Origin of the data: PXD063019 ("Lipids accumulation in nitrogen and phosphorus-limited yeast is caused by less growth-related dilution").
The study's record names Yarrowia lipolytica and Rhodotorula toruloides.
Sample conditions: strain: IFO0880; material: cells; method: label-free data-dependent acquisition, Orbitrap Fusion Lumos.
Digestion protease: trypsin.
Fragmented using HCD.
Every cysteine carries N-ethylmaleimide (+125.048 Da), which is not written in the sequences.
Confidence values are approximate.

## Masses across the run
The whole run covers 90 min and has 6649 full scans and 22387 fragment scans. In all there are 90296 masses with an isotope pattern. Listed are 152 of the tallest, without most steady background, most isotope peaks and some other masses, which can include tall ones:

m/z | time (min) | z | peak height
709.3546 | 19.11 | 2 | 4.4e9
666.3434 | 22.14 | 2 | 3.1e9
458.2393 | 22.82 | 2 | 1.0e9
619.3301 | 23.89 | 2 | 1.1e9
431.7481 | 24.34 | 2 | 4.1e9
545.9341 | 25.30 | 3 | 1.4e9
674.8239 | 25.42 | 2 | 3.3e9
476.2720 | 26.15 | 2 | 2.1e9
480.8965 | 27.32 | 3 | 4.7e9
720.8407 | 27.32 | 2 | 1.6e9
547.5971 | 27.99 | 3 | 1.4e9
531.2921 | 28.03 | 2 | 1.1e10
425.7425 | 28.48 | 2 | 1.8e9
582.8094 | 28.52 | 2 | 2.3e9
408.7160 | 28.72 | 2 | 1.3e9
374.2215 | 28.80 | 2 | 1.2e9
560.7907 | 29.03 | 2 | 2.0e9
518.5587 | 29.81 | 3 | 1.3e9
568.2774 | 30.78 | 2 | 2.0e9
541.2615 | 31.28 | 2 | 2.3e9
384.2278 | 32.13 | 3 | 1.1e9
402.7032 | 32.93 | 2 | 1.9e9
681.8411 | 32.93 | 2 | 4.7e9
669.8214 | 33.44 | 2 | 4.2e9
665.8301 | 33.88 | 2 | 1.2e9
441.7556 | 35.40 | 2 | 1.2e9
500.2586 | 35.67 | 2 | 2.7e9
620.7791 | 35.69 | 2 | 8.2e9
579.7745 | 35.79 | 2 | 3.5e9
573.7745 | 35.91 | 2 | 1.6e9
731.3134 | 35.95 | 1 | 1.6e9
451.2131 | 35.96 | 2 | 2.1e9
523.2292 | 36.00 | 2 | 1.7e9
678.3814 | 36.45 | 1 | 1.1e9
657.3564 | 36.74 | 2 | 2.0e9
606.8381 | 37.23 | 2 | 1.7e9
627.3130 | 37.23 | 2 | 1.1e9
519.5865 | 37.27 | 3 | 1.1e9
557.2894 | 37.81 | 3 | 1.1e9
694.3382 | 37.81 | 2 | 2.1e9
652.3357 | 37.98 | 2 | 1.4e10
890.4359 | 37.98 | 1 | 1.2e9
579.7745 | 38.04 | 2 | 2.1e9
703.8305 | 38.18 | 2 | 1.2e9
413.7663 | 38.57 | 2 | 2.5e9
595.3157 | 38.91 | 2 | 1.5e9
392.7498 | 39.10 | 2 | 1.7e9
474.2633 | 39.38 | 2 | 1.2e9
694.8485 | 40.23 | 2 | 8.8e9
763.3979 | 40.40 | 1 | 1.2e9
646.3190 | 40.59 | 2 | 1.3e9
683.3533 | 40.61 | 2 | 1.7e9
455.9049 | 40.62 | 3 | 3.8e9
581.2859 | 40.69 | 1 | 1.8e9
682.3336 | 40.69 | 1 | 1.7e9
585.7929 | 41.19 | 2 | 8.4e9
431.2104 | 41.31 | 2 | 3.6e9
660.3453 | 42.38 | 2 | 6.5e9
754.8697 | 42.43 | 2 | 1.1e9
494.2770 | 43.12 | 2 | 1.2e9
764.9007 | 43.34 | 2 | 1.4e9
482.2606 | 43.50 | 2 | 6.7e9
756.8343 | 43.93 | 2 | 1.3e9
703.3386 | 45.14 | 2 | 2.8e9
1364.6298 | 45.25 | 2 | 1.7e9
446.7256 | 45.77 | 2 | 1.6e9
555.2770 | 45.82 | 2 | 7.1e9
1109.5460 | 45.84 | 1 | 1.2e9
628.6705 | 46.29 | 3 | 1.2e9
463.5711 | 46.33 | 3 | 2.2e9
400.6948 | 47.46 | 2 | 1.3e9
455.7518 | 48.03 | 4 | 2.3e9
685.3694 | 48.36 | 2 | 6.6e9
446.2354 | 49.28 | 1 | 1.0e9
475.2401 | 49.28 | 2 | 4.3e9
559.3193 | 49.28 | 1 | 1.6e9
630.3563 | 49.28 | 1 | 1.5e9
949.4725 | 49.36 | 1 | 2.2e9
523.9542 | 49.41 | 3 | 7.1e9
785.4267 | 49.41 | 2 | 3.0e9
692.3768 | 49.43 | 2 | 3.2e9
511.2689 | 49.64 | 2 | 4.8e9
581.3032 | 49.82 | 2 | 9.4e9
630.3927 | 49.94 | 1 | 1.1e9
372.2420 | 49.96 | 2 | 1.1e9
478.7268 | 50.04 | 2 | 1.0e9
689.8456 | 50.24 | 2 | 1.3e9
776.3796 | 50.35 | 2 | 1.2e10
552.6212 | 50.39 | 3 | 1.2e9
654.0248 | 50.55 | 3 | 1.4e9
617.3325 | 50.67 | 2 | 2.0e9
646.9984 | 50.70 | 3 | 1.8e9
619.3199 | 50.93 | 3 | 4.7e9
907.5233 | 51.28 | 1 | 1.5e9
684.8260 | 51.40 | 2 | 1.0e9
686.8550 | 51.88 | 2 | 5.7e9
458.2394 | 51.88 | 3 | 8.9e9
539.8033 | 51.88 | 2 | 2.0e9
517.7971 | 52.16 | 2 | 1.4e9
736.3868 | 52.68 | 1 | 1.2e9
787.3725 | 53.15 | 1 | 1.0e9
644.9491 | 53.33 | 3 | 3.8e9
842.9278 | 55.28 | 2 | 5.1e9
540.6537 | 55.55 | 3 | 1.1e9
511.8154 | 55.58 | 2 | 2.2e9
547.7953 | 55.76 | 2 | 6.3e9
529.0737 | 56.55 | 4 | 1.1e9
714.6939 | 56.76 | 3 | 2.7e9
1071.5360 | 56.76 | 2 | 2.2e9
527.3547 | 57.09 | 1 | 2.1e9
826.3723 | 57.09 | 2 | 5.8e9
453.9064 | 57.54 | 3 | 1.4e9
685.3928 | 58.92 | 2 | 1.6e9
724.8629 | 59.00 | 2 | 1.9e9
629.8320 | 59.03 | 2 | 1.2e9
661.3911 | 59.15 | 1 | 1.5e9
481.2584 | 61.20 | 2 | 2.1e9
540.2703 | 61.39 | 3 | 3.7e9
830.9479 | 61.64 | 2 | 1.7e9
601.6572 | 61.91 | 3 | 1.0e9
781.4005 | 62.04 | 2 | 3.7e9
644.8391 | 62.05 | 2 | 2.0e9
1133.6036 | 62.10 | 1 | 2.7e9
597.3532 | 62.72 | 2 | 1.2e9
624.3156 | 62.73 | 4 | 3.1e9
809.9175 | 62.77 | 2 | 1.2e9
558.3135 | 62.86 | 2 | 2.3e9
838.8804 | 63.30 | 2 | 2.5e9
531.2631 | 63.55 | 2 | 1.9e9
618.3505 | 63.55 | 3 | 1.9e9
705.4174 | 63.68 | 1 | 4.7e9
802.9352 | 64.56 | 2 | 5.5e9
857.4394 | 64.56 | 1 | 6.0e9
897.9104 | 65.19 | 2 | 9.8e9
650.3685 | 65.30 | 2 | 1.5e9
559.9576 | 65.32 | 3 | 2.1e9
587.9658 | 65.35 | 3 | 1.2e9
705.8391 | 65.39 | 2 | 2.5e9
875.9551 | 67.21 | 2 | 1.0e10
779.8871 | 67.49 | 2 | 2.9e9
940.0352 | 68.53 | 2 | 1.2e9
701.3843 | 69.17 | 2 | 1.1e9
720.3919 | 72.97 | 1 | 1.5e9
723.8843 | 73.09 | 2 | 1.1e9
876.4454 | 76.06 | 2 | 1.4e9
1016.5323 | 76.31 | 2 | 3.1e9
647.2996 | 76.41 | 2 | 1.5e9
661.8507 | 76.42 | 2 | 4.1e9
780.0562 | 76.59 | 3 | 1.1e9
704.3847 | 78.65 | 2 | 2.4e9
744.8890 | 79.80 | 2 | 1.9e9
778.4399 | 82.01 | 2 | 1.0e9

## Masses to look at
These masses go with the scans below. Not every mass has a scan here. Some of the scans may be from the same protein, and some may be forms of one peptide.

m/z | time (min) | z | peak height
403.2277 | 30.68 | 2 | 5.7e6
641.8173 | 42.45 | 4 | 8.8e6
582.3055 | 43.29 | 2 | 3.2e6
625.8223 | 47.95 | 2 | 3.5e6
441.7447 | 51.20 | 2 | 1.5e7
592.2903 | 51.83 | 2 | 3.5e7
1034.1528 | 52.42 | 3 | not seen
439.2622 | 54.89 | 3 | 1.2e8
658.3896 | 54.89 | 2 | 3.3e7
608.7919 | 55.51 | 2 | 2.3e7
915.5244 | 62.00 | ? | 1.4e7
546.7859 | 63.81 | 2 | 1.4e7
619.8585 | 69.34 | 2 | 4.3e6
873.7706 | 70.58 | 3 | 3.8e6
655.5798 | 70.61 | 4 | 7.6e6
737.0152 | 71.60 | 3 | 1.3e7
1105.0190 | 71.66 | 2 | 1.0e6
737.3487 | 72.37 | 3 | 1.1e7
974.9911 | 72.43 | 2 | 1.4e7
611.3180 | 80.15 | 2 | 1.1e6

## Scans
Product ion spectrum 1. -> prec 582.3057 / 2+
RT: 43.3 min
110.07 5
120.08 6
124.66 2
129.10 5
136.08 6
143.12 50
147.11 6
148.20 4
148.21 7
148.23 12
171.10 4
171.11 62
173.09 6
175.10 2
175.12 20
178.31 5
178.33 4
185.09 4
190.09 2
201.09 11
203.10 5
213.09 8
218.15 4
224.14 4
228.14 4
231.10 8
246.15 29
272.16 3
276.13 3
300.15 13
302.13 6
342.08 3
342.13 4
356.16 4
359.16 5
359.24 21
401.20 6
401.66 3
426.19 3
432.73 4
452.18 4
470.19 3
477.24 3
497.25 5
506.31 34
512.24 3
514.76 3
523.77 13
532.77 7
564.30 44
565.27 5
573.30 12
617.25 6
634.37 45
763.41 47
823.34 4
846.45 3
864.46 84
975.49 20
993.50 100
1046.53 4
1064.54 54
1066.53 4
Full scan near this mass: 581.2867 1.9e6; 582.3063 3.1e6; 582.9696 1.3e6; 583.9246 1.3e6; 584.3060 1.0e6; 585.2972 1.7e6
Call: VAETEQFLAR
Estimated confidence: 0.99
Labelled peaks: 175.12 = y1 | 246.15 = y2 | 359.24 = y3 | 506.31 = y4 | 634.37 = y5 | 763.41 = y6 | 864.46 = y7 | 432.73 = y7²⁺ | 993.50 = y8 | 497.25 = y8²⁺ | 1064.54 = y9 | 532.77 = y9²⁺ | 171.11 = b2 | 300.15 = b3 | 401.20 = b4 | 846.45 = y7-H2O | 975.49 = y8-H2O | 1046.53 = y9-H2O | 523.77 = y9-H2O²⁺ | 512.24 = b5-H2O | 143.12 = a2 | 272.16 = a3 | 573.30 = prec-H2O²⁺ | 173.09 = int(AE-CO) | 201.09 = int(AE) | 203.10 = int(ET-CO) | 213.09 = int(ET-H2O) | 231.10 = int(ET) | 276.13 = int(QF) | 302.13 = int(AET) | 359.16 = int(TEQ) | 120.08 = immonium F

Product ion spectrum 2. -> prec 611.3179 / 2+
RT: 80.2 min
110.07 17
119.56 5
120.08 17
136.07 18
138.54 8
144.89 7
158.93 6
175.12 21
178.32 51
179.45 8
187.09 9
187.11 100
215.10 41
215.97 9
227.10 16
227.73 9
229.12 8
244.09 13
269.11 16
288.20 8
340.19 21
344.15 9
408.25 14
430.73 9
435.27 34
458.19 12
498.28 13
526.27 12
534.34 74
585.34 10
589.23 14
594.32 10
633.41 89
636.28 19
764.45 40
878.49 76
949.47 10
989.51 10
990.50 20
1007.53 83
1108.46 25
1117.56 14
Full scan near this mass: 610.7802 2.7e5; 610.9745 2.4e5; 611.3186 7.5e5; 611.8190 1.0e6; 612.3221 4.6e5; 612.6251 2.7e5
Call: DVENMVVFLR
Estimated confidence: 0.99
Labelled peaks: 175.12 = y1 | 288.20 = y2 | 435.27 = y3 | 534.34 = y4 | 633.41 = y5 | 764.45 = y6 | 878.49 = y7 | 1007.53 = y8 | 215.10 = b2 | 344.15 = b3 | 458.19 = b4 | 589.23 = b5 | 990.50 = y8-NH3 | 187.11 = a2 | 244.09 = int(EN) | 120.08 = immonium F

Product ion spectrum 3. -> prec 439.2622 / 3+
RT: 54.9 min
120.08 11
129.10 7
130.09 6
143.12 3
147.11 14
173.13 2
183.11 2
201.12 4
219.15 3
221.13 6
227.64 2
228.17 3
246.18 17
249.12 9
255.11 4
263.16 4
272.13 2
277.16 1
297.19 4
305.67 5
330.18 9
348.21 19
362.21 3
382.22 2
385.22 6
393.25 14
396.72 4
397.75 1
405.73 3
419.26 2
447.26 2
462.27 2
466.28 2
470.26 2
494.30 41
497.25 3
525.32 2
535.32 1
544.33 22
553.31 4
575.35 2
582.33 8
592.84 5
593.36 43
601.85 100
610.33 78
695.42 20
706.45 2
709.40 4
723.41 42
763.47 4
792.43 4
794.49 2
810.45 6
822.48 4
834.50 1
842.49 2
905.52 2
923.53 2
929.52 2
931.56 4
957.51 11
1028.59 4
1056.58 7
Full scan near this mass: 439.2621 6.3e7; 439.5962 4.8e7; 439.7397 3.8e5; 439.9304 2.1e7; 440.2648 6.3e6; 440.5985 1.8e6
Call: IDRPAGIVTFVK
Estimated confidence: 0.99
Labelled peaks: 147.11 = y1 | 246.18 = y2 | 393.25 = y3 | 494.30 = y4 | 593.36 = y5 | 297.19 = y5²⁺ | 706.45 = y6 | 763.47 = y7 | 834.50 = y8 | 931.56 = y9 | 466.28 = y9²⁺ | 544.33 = y10²⁺ | 601.85 = y11²⁺ | 385.22 = b3 | 553.31 = b5 | 277.16 = b5²⁺ | 610.33 = b6 | 305.67 = b6²⁺ | 723.41 = b7 | 362.21 = b7²⁺ | 822.48 = b8 | 923.53 = b9 | 462.27 = b9²⁺ | 129.10 = y1-H2O | 130.09 = y1-NH3 | 228.17 = y2-H2O | 575.35 = y5-H2O | 535.32 = y10-H2O²⁺ | 592.84 = y11-H2O²⁺ | 905.52 = b9-H2O | 201.12 = a2 | 525.32 = a5 | 582.33 = a6 | 695.42 = a7 | 794.49 = a8 | 221.13 = int(TF-CO) | 249.12 = int(TF) | 272.13 = int(DR) | 382.22 = int(RPAG) | 447.26 = int(VTFV) | 120.08 = immonium F

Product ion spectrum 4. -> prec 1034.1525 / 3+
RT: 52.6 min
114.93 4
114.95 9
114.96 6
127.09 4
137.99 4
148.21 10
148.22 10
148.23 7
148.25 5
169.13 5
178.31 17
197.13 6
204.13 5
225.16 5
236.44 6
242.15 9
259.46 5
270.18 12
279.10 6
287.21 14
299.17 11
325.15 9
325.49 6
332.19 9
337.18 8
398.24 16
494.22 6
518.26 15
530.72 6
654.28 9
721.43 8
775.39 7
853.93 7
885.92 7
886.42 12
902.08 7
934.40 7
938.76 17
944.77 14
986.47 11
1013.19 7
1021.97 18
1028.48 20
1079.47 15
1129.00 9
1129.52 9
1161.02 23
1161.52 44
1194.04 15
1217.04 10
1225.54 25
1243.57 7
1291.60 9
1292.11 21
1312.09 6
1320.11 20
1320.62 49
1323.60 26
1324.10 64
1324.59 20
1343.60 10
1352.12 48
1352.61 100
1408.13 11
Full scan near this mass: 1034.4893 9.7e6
Call: VGLQGPVEYDASNPRPLPM(ox)EGETEGEQGK
Estimated confidence: 0.99
Labelled peaks: 204.13 = y2 | 332.19 = y3 | 518.26 = y5 | 654.28 = y12²⁺ | 885.92 = y16²⁺ | 1021.97 = y19²⁺ | 1161.02 = y21²⁺ | 1225.54 = y22²⁺ | 1323.60 = y24²⁺ | 1352.12 = y25²⁺ | 270.18 = b3 | 398.24 = b4 | 1292.11 = b24²⁺ | 1320.62 = b25²⁺ | 853.93 = y16-CH4SO²⁺ | 1217.04 = y22-NH3²⁺ | 1291.60 = y24-CH4SO²⁺ | 1320.11 = y25-CH4SO²⁺ | 1343.60 = y25-NH3²⁺ | 1028.48 = prec-NH3³⁺ | 299.17 = int(GLQ) | 886.42 = y16²⁺ iso1 | 1161.52 = y21²⁺ iso1 | 1324.10 = y24²⁺ iso1 | 1352.61 = y25²⁺ iso1

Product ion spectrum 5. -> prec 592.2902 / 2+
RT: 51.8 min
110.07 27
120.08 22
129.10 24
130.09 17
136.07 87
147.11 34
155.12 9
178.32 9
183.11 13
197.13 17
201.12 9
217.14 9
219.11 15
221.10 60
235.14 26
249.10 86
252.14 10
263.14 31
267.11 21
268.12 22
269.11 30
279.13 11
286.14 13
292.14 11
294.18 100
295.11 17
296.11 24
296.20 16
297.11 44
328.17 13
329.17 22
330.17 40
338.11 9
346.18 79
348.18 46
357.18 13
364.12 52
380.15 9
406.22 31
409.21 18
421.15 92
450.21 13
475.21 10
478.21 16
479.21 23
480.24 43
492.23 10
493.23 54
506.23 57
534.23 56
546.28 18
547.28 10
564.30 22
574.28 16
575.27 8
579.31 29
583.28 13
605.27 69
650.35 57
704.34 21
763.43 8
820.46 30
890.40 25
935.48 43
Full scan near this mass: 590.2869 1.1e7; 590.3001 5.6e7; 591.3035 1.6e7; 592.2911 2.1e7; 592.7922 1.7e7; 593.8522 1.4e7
Call: (pyro)-QHDGLAVADFK
Estimated confidence: 0.99
Labelled peaks: 147.11 = y1 | 294.18 = y2 | 409.21 = y3 | 480.24 = y4 | 579.31 = y5 | 650.35 = y6 | 763.43 = y7 | 820.46 = y8 | 935.48 = y9 | 249.10 = b2 | 364.12 = b3 | 421.15 = b4 | 534.23 = b5 | 605.27 = b6 | 704.34 = b7 | 890.40 = b9 | 129.10 = y1-H2O | 130.09 = y1-NH3 | 221.10 = a2 | 506.23 = a5 | 583.28 = prec-H2O²⁺ | 286.14 = int(DGL) | 357.18 = int(DGLA) | 110.07 = immonium H | 120.08 = immonium F

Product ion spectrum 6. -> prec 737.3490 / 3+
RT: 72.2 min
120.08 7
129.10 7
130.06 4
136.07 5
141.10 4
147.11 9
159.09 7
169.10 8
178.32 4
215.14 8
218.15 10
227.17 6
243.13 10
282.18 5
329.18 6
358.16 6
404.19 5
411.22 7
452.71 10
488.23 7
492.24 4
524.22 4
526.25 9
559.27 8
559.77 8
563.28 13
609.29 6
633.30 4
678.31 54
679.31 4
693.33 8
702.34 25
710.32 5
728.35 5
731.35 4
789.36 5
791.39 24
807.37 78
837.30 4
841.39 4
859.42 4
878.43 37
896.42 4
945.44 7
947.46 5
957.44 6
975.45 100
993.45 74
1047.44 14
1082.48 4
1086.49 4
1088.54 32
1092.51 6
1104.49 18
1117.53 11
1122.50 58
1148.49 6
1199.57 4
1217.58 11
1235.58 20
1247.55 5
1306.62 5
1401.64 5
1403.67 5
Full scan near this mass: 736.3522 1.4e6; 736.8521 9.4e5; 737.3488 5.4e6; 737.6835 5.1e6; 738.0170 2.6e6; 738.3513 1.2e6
Call: no peptide assigned

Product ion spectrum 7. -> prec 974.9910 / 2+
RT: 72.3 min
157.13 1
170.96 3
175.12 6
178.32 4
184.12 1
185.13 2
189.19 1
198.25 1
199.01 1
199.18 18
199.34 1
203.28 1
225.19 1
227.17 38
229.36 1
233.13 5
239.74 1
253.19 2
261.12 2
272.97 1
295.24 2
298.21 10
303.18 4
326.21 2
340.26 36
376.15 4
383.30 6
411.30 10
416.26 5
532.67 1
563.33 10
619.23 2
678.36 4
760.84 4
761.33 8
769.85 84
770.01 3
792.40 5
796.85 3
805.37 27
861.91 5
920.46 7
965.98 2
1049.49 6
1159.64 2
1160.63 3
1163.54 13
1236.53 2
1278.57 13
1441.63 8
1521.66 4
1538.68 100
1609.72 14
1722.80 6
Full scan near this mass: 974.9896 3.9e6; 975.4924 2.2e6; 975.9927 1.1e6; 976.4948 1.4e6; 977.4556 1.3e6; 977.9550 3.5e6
Call: LILAPYDNEQNDFLQR
Estimated confidence: 0.99
Labelled peaks: 175.12 = y1 | 303.18 = y2 | 416.26 = y3 | 563.33 = y4 | 678.36 = y5 | 792.40 = y6 | 920.46 = y7 | 1049.49 = y8 | 1163.54 = y9 | 1278.57 = y10 | 1441.63 = y11 | 1538.68 = y12 | 769.85 = y12²⁺ | 1609.72 = y13 | 805.37 = y13²⁺ | 1722.80 = y14 | 861.91 = y14²⁺ | 227.17 = b2 | 340.26 = b3 | 411.30 = b4 | 1521.66 = y12-NH3 | 760.84 = y12-H2O²⁺ | 761.33 = y12-NH3²⁺ | 796.85 = y13-NH3²⁺ | 199.18 = a2 | 383.30 = a4 | 965.98 = prec-H2O²⁺ | 157.13 = int(LA-CO) | 185.13 = int(LA) | 233.13 = int(PY-CO) | 261.12 = int(PY) | 298.21 = int(ILA) | 376.15 = int(PYD) | 619.23 = int(PYDNE)

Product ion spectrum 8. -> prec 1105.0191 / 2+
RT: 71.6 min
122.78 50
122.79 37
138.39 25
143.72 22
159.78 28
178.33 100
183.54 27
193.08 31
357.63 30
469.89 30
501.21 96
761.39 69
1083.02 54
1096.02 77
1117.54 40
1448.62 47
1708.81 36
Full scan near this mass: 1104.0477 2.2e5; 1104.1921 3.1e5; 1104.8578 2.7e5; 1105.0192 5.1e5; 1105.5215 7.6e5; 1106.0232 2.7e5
Call: GGRDDSPLFFPGSDFGSPTPR
Estimated confidence: 0.60
Labelled peaks: 761.39 = y7 | 1117.54 = y11 | 1708.81 = y16 | 501.21 = b5 | 1448.62 = b14 | 1096.02 = prec-H2O²⁺

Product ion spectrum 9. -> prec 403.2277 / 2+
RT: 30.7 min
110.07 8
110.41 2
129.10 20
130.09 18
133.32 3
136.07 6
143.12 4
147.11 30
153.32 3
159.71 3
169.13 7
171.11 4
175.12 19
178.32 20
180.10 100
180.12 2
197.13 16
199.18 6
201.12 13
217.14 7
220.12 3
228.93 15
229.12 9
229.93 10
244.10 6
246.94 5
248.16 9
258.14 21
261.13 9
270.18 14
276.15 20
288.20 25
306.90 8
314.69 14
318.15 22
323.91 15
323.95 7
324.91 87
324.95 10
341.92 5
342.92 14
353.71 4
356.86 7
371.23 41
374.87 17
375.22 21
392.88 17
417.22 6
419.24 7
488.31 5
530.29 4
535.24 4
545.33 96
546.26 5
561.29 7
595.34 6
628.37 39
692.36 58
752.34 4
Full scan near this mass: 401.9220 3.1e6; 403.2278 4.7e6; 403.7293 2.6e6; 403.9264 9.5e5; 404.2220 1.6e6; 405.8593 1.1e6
Call: LM(ox)GLVEK
Estimated confidence: 0.99
Labelled peaks: 147.11 = y1 | 276.15 = y2 | 375.22 = y3 | 488.31 = y4 | 545.33 = y5 | 692.36 = y6 | 261.13 = b2 | 318.15 = b3 | 129.10 = y1-H2O | 130.09 = y1-NH3 | 258.14 = y2-H2O | 628.37 = y6-CH4SO | 197.13 = b2-CH4SO | 595.34 = b6-CH4SO | 371.23 = prec-CH4SO²⁺ | 270.18 = int(GLV) | 417.22 = int(M(ox)GLV)

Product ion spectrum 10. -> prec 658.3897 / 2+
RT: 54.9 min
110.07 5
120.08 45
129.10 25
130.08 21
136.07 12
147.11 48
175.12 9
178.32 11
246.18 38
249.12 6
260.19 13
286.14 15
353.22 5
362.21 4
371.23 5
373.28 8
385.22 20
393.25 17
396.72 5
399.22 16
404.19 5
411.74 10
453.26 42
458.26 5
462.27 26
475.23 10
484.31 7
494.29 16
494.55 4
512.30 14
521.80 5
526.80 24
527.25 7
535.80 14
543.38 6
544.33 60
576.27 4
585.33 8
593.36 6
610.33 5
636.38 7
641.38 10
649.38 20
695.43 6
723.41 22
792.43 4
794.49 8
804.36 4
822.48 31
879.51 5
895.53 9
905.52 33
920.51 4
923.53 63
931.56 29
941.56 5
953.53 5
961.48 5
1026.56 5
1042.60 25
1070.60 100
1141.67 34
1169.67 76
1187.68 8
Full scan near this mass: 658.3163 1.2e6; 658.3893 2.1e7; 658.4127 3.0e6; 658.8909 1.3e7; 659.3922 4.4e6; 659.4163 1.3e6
The same neutral mass as scan 3, at another charge and at about the same time. The peaks in common include that scan's b9²⁺, y1, y2, y3, y4, y5, y9 and y10²⁺.
Call: IDRPAGIVTFVK
Estimated confidence: 0.99
Labelled peaks: 147.11 = y1 | 246.18 = y2 | 393.25 = y3 | 494.29 = y4 | 593.36 = y5 | 931.56 = y9 | 544.33 = y10²⁺ | 385.22 = b3 | 610.33 = b6 | 723.41 = b7 | 362.21 = b7²⁺ | 822.48 = b8 | 411.74 = b8²⁺ | 923.53 = b9 | 462.27 = b9²⁺ | 1070.60 = b10 | 535.80 = b10²⁺ | 1169.67 = b11 | 585.33 = b11²⁺ | 129.10 = y1-H2O | 130.08 = y1-NH3 | 905.52 = b9-H2O | 453.26 = b9-H2O²⁺ | 526.80 = b10-H2O²⁺ | 794.49 = a8 | 895.53 = a9 | 1042.60 = a10 | 1141.67 = a11 | 649.38 = prec-H2O²⁺ | 249.12 = int(TF) | 371.23 = int(GIVT) | 120.08 = immonium F

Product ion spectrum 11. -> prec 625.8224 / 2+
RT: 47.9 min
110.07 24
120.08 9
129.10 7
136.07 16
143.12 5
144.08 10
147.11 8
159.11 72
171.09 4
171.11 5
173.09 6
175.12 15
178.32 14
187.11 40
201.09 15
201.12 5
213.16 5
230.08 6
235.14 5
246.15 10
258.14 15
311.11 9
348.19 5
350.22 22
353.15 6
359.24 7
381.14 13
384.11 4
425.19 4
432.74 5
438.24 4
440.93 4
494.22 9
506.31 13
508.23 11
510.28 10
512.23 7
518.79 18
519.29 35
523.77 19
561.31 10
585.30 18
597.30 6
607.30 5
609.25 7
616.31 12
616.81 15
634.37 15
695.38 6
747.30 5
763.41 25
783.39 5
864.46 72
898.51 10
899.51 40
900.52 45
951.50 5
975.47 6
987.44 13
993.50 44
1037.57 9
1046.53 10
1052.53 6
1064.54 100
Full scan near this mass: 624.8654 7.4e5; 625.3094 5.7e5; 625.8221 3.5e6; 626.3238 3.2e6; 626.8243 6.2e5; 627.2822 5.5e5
Against scan 1, this peptide measures about 87.03 Da heavier. Recurring here: scan 1's y3, y4, y5, y6, y7, y7²⁺, y8 and y9. Shifted by that mass: scan 1's b2 to 258.14 (b3 here).
Call: SVAETEQFLAR
Estimated confidence: 0.99
Labelled peaks: 175.12 = y1 | 246.15 = y2 | 359.24 = y3 | 506.31 = y4 | 634.37 = y5 | 763.41 = y6 | 864.46 = y7 | 432.74 = y7²⁺ | 993.50 = y8 | 1064.54 = y9 | 187.11 = b2 | 258.14 = b3 | 1046.53 = y9-H2O | 523.77 = y9-H2O²⁺ | 159.11 = a2 | 616.81 = prec-H2O²⁺ | 143.12 = int(VA-CO) | 171.11 = int(VA) | 173.09 = int(AE-CO) | 201.09 = int(AE) | 120.08 = immonium F

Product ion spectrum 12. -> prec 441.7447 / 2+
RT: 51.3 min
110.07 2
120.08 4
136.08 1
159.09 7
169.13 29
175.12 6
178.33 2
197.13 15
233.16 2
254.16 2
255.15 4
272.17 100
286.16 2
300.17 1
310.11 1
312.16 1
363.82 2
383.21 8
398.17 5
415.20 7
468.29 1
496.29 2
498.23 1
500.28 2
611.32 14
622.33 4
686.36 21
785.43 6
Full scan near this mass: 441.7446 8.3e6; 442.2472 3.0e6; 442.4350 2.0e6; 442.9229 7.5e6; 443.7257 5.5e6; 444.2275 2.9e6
Call: PVWLDPR
Estimated confidence: 0.99
Labelled peaks: 175.12 = y1 | 272.17 = y2 | 500.28 = y4 | 686.36 = y5 | 785.43 = y6 | 197.13 = b2 | 383.21 = b3 | 496.29 = b4 | 611.32 = b5 | 254.16 = y2-H2O | 255.15 = y2-NH3 | 169.13 = a2 | 468.29 = a4 | 286.16 = int(VW) | 300.17 = int(WL) | 415.20 = int(WLD) | 159.09 = immonium W

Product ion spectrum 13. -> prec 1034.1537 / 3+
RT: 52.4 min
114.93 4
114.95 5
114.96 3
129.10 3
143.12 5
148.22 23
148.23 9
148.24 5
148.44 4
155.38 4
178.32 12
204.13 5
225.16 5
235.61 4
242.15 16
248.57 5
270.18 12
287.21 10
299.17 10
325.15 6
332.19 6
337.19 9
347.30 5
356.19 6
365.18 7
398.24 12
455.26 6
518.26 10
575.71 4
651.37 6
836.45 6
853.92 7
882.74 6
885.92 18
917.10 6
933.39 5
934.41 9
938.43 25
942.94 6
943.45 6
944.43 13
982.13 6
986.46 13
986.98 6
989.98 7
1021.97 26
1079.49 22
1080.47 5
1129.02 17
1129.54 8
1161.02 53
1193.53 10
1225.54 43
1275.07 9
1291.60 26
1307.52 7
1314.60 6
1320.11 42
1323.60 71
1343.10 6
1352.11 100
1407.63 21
Same precursor as scan 4 and at about the same time. Recurring here: that scan's y3, y5, y16²⁺, y19²⁺, y21²⁺, y22²⁺, y24²⁺ and y25²⁺.
Call: VGLQGPVEYDASNPRPLPM(ox)EGETEGEQGK
Estimated confidence: 0.99
Labelled peaks: 204.13 = y2 | 332.19 = y3 | 518.26 = y5 | 934.41 = y9 | 1307.52 = y12 | 885.92 = y16²⁺ | 942.94 = y17²⁺ | 986.46 = y18²⁺ | 1021.97 = y19²⁺ | 1079.49 = y20²⁺ | 1161.02 = y21²⁺ | 1225.54 = y22²⁺ | 1275.07 = y23²⁺ | 1323.60 = y24²⁺ | 1352.11 = y25²⁺ | 944.43 = y26³⁺ | 982.13 = y27³⁺ | 270.18 = b3 | 398.24 = b4 | 455.26 = b5 | 651.37 = b7 | 1129.54 = b11 | 853.92 = y16-CH4SO²⁺ | 989.98 = y19-CH4SO²⁺ | 1129.02 = y21-CH4SO²⁺ | 1193.53 = y22-CH4SO²⁺ | 1291.60 = y24-CH4SO²⁺ | 1314.60 = y24-H2O²⁺ | 1320.11 = y25-CH4SO²⁺ | 1343.10 = y25-H2O²⁺ | 1407.63 = y26-NH3²⁺ | 129.10 = a2 | 242.15 = int(LQ) | 299.17 = int(GLQ) | 356.19 = int(GLQG)

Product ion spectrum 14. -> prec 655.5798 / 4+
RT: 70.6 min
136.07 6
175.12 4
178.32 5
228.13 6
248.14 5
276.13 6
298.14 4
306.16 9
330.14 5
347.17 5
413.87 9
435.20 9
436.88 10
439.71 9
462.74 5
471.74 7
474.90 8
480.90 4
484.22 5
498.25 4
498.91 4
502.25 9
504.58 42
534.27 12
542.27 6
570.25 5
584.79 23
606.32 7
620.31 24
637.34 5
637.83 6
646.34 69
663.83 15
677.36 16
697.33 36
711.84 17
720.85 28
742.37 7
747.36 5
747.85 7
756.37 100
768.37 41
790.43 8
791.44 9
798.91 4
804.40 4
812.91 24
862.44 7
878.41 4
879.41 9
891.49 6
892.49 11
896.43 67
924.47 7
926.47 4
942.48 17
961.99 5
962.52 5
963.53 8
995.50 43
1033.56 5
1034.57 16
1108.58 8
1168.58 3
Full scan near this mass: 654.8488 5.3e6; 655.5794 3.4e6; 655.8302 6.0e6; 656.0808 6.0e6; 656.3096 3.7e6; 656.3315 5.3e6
Call: NHIHPELTPEASNALVQAYVEMR
Estimated confidence: 0.99
Labelled peaks: 175.12 = y1 | 306.16 = y2 | 435.20 = y3 | 534.27 = y4 | 697.33 = y5 | 768.37 = y6 | 896.43 = y7 | 995.50 = y8 | 498.25 = y8²⁺ | 1108.58 = y9 | 502.25 = b4 | 942.48 = b8 | 471.74 = b8²⁺ | 1168.58 = b10 | 584.79 = b10²⁺ | 620.31 = b11²⁺ | 413.87 = b11³⁺ | 663.83 = b12²⁺ | 720.85 = b13²⁺ | 480.90 = b13³⁺ | 756.37 = b14²⁺ | 504.58 = b14³⁺ | 812.91 = b15²⁺ | 542.27 = b15³⁺ | 862.44 = b16²⁺ | 926.47 = b17²⁺ | 961.99 = b18²⁺ | 878.41 = y7-H2O | 879.41 = y7-NH3 | 439.71 = y7-H2O²⁺ | 924.47 = b8-H2O | 462.74 = b8-H2O²⁺ | 711.84 = b13-H2O²⁺ | 747.36 = b14-H2O²⁺ | 747.85 = b14-NH3²⁺ | 804.40 = b15-NH3²⁺ | 228.13 = int(VQ) | 298.14 = int(PEA) | 570.25 = int(PEASNA) | 136.07 = immonium Y
Probably mixed in: QFAATIASSVSAR [z=2] - 276.13 = b2 | 347.17 = b3 | 606.32 = y6 | 677.36 = y7 | 891.49 = y9 | 962.52 = y10 | 1033.56 = y11

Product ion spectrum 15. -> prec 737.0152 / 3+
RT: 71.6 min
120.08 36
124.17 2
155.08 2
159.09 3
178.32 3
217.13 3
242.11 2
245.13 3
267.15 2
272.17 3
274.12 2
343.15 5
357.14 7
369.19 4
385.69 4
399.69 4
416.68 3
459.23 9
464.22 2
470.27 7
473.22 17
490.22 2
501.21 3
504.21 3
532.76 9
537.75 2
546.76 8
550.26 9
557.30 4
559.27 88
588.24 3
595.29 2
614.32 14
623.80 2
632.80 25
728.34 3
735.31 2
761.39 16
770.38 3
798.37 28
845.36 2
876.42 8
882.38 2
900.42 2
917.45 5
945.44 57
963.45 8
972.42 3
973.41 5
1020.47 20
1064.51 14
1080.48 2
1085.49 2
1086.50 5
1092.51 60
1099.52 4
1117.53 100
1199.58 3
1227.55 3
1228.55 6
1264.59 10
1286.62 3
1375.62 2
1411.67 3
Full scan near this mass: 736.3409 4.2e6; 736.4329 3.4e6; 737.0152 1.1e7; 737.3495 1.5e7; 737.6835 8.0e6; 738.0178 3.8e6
Call: GGRDDSPLFFPGSDFGSPTPR
Estimated confidence: 0.99
Labelled peaks: 272.17 = y2 | 470.27 = y4 | 557.30 = y5 | 614.32 = y6 | 761.39 = y7 | 876.42 = y8 | 963.45 = y9 | 1020.47 = y10 | 1117.53 = y11 | 559.27 = y11²⁺ | 1264.59 = y12 | 632.80 = y12²⁺ | 1411.67 = y13 | 501.21 = b5 | 588.24 = b6 | 343.15 = b7²⁺ | 798.37 = b8 | 399.69 = b8²⁺ | 945.44 = b9 | 473.22 = b9²⁺ | 1092.51 = b10 | 546.76 = b10²⁺ | 595.29 = b11²⁺ | 623.80 = b12²⁺ | 1099.52 = y11-H2O | 550.26 = y11-H2O²⁺ | 464.22 = b9-H2O²⁺ | 537.75 = b10-H2O²⁺ | 770.38 = a8 | 917.45 = a9 | 1064.51 = a10 | 155.08 = int(PG) | 217.13 = int(FP-CO) | 242.11 = int(PGS) | 245.13 = int(FP) | 357.14 = int(PGSD) | 504.21 = int(PGSDF) | 120.08 = immonium F

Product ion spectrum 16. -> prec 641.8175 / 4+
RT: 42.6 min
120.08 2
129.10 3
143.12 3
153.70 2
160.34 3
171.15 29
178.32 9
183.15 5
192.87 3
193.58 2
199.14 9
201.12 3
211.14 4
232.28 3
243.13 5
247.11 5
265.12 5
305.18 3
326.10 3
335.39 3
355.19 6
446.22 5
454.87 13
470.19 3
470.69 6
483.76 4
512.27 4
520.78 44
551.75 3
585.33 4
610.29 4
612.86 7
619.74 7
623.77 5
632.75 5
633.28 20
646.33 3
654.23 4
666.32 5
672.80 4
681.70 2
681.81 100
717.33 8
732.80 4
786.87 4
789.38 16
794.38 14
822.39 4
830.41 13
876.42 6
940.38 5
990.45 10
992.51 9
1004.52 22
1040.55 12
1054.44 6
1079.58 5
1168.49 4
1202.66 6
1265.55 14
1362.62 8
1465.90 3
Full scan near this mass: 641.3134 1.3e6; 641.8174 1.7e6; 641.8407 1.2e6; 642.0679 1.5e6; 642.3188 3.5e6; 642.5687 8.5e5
Call: VVTANEHLGAPLPPNDDDVHSNPR
Estimated confidence: 0.90
Labelled peaks: 355.19 = y6²⁺ | 1054.44 = y9 | 1168.49 = y10 | 1265.55 = y11 | 633.28 = y11²⁺ | 1362.62 = y12 | 681.81 = y12²⁺ | 454.87 = y12³⁺ | 786.87 = y14²⁺ | 822.39 = y15²⁺ | 789.38 = y22³⁺ | 199.14 = b2 | 992.51 = b10 | 1202.66 = b12 | 672.80 = y12-H2O²⁺ | 171.15 = a2 | 183.15 = int(PL-CO) | 201.12 = int(VT) | 211.14 = int(PL) | 654.23 = int(PPNDDD)

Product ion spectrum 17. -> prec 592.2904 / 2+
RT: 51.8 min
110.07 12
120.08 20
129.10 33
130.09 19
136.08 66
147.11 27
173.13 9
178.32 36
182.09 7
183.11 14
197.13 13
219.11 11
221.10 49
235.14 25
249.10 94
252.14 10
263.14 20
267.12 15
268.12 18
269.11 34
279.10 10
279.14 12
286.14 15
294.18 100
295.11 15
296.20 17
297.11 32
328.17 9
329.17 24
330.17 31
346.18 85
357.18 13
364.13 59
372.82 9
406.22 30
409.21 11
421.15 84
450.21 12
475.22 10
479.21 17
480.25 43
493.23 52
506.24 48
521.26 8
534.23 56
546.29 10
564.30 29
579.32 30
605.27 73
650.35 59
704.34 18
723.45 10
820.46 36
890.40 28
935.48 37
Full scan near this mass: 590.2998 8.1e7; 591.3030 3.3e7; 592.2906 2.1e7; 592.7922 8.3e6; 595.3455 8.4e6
The same precursor as scan 5 and at about the same time. The peaks in common include scan 5's y1, y2, y3, y4, y5, y6, y8 and y9.
Call: (pyro)-QHDGLAVADFK
Estimated confidence: 0.99
Labelled peaks: 147.11 = y1 | 294.18 = y2 | 409.21 = y3 | 480.25 = y4 | 579.32 = y5 | 650.35 = y6 | 820.46 = y8 | 935.48 = y9 | 249.10 = b2 | 364.13 = b3 | 421.15 = b4 | 534.23 = b5 | 605.27 = b6 | 704.34 = b7 | 890.40 = b9 | 129.10 = y1-H2O | 130.09 = y1-NH3 | 221.10 = a2 | 506.24 = a5 | 286.14 = int(DGL) | 357.18 = int(DGLA) | 110.07 = immonium H | 120.08 = immonium F

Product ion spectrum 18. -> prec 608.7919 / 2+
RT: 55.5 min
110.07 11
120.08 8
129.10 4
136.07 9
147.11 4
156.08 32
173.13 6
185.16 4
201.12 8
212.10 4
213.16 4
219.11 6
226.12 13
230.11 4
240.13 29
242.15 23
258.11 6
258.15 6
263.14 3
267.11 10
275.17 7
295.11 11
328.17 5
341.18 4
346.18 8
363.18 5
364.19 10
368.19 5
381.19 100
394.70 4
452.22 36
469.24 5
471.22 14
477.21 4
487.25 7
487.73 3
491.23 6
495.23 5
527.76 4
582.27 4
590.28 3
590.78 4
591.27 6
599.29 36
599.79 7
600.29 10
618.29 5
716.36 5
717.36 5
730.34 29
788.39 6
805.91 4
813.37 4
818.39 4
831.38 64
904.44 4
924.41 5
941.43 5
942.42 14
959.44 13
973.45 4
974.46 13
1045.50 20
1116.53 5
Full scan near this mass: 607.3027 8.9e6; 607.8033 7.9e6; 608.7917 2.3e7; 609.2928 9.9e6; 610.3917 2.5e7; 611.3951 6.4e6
Call: GSLQTMFAPQH
Estimated confidence: 0.99
Labelled peaks: 156.08 = y1 | 381.19 = y3 | 452.22 = y4 | 599.29 = y5 | 730.34 = y6 | 831.38 = y7 | 959.44 = y8 | 258.15 = b3 | 487.25 = b5 | 618.29 = b6 | 267.11 = y2-NH3 | 363.18 = y3-H2O | 582.27 = y5-NH3 | 813.37 = y7-H2O | 941.43 = y8-H2O | 942.42 = y8-NH3 | 471.22 = y8-H2O²⁺ | 527.76 = y9-H2O²⁺ | 240.13 = b3-H2O | 368.19 = b4-H2O | 469.24 = b5-H2O | 818.39 = b8-H2O | 599.79 = prec-H2O²⁺ | 600.29 = prec-NH3²⁺ | 173.13 = int(SL-CO) | 201.12 = int(SL) | 212.10 = int(QT-H2O) | 219.11 = int(FA) | 226.12 = int(PQ) | 230.11 = int(QT) | 242.15 = int(LQ) | 110.07 = immonium H | 120.08 = immonium F

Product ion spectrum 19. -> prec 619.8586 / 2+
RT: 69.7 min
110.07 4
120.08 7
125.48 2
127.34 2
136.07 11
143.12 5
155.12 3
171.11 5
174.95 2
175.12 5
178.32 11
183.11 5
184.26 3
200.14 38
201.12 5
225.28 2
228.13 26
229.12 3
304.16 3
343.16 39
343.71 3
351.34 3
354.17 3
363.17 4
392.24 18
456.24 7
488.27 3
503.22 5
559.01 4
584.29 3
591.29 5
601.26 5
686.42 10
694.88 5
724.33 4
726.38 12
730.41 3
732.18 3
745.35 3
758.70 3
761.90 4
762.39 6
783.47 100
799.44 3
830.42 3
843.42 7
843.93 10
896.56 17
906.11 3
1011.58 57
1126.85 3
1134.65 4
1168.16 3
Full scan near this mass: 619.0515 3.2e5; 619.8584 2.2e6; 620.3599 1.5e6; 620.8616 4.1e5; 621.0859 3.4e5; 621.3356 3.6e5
Call: NIDLPPTLISR
Estimated confidence: 0.85
Could also be: NIDLPPTLLSR (0.10)
I/L variants: identical fragment masses.
Labelled peaks for the leading candidate: 175.12 = y1 | 686.42 = y6 | 343.71 = y6²⁺ | 783.47 = y7 | 392.24 = y7²⁺ | 896.56 = y8 | 1011.58 = y9 | 228.13 = b2 | 343.16 = b3 | 456.24 = b4 | 200.14 = a2 | 183.11 = int(IS-H2O) | 201.12 = int(IS) | 229.12 = int(ID)

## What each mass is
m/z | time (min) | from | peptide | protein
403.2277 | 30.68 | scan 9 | LM(ox)GLVEK | BY PROTMAP: gi|472580858|gb|EMS18625.1| 26S proteasome regulatory subunit N5 [Rhodosporidium toruloides NP11] gi|647403496|emb|CDR49610.1| RHTO0S28e01618g1_1 [Rhodosporidium toruloides] (A0A0K3CE45)
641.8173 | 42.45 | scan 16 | VVTANEHLGAPLPPNDDDVHSNPR | Proteophosphoglycan ppg4 (A0A2S9ZZ68)
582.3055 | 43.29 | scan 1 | VAETEQFLAR | BY PROTMAP: gi|472580858|gb|EMS18625.1| 26S proteasome regulatory subunit N5 [Rhodosporidium toruloides NP11] gi|647403496|emb|CDR49610.1| RHTO0S28e01618g1_1 [Rhodosporidium toruloides] (A0A0K3CE45)
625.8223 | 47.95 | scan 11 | SVAETEQFLAR | BY PROTMAP: gi|472580858|gb|EMS18625.1| 26S proteasome regulatory subunit N5 [Rhodosporidium toruloides NP11] gi|647403496|emb|CDR49610.1| RHTO0S28e01618g1_1 [Rhodosporidium toruloides] (A0A0K3CE45)
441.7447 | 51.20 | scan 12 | PVWLDPR | Proteophosphoglycan ppg4 (A0A2S9ZZ68)
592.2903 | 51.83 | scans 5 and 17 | (pyro)-QHDGLAVADFK | Proteophosphoglycan ppg4 (A0A2S9ZZ68)
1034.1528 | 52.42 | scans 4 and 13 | VGLQGPVEYDASNPRPLPM(ox)EGETEGEQGK | Complex 1 LYR protein (A0A0K3CC77)
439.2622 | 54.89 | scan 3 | IDRPAGIVTFVK | BY PROTMAP: gi|472580858|gb|EMS18625.1| 26S proteasome regulatory subunit N5 [Rhodosporidium toruloides NP11] gi|647403496|emb|CDR49610.1| RHTO0S28e01618g1_1 [Rhodosporidium toruloides] (A0A0K3CE45)
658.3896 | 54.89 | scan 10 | IDRPAGIVTFVK | BY PROTMAP: gi|472580858|gb|EMS18625.1| 26S proteasome regulatory subunit N5 [Rhodosporidium toruloides NP11] gi|647403496|emb|CDR49610.1| RHTO0S28e01618g1_1 [Rhodosporidium toruloides] (A0A0K3CE45)
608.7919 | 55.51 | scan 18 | GSLQTMFAPQH | Complex 1 LYR protein (A0A0K3CC77)
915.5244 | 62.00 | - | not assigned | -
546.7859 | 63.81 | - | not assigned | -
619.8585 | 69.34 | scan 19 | NIDLPPTLISR | DNA helicase (A0A0K3C9U6)
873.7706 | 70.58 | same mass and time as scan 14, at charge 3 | NHIHPELTPEASNALVQAYVEMR | DNA helicase (A0A0K3C9U6)
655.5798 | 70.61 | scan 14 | NHIHPELTPEASNALVQAYVEMR | DNA helicase (A0A0K3C9U6)
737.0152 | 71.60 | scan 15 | GGRDDSPLFFPGSDFGSPTPR | DNA helicase (A0A0K3C9U6)
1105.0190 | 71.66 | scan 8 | GGRDDSPLFFPGSDFGSPTPR (uncertain) | DNA helicase (A0A0K3C9U6), if the peptide is right
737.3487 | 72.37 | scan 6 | not assigned | -
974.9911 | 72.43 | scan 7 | LILAPYDNEQNDFLQR | BY PROTMAP: gi|472580858|gb|EMS18625.1| 26S proteasome regulatory subunit N5 [Rhodosporidium toruloides NP11] gi|647403496|emb|CDR49610.1| RHTO0S28e01618g1_1 [Rhodosporidium toruloides] (A0A0K3CE45)
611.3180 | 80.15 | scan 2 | DVENMVVFLR | Complex 1 LYR protein (A0A0K3CC77)

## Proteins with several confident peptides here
- Scans 1, 3, 7, 9, 10 and 11: 5 peptides of BY PROTMAP: gi|472580858|gb|EMS18625.1| 26S proteasome regulatory subunit N5 [Rhodosporidium toruloides NP11] gi|647403496|emb|CDR49610.1| RHTO0S28e01618g1_1 [Rhodosporidium toruloides] (FGENESH: predicted gene_5.201, A0A0K3CE45). These scans cover residues 268-283, 387-397, 408-419 and 437-443 of its 465 residues.
- Scans 2, 4, 13 and 18: 3 peptides of Complex 1 LYR protein (FGENESH: predicted gene_3.467, A0A0K3CC77). These scans cover residues 57-66, 97-125 and 132-142 of its 142 residues.
- Scans 5, 12, 16 and 17: 3 peptides of Proteophosphoglycan ppg4 (AAT19DRAFT_10590, A0A2S9ZZ68). These scans cover residues 286-296, 419-442 and 884-890 of its 1158 residues.
- Scans 14, 15 and 19: 3 peptides of DNA helicase (FGENESH: predicted gene_4.171, A0A0K3C9U6). These scans cover residues 99-119, 827-837 and 891-913 of its 1074 residues. Scan 8 may belong here too.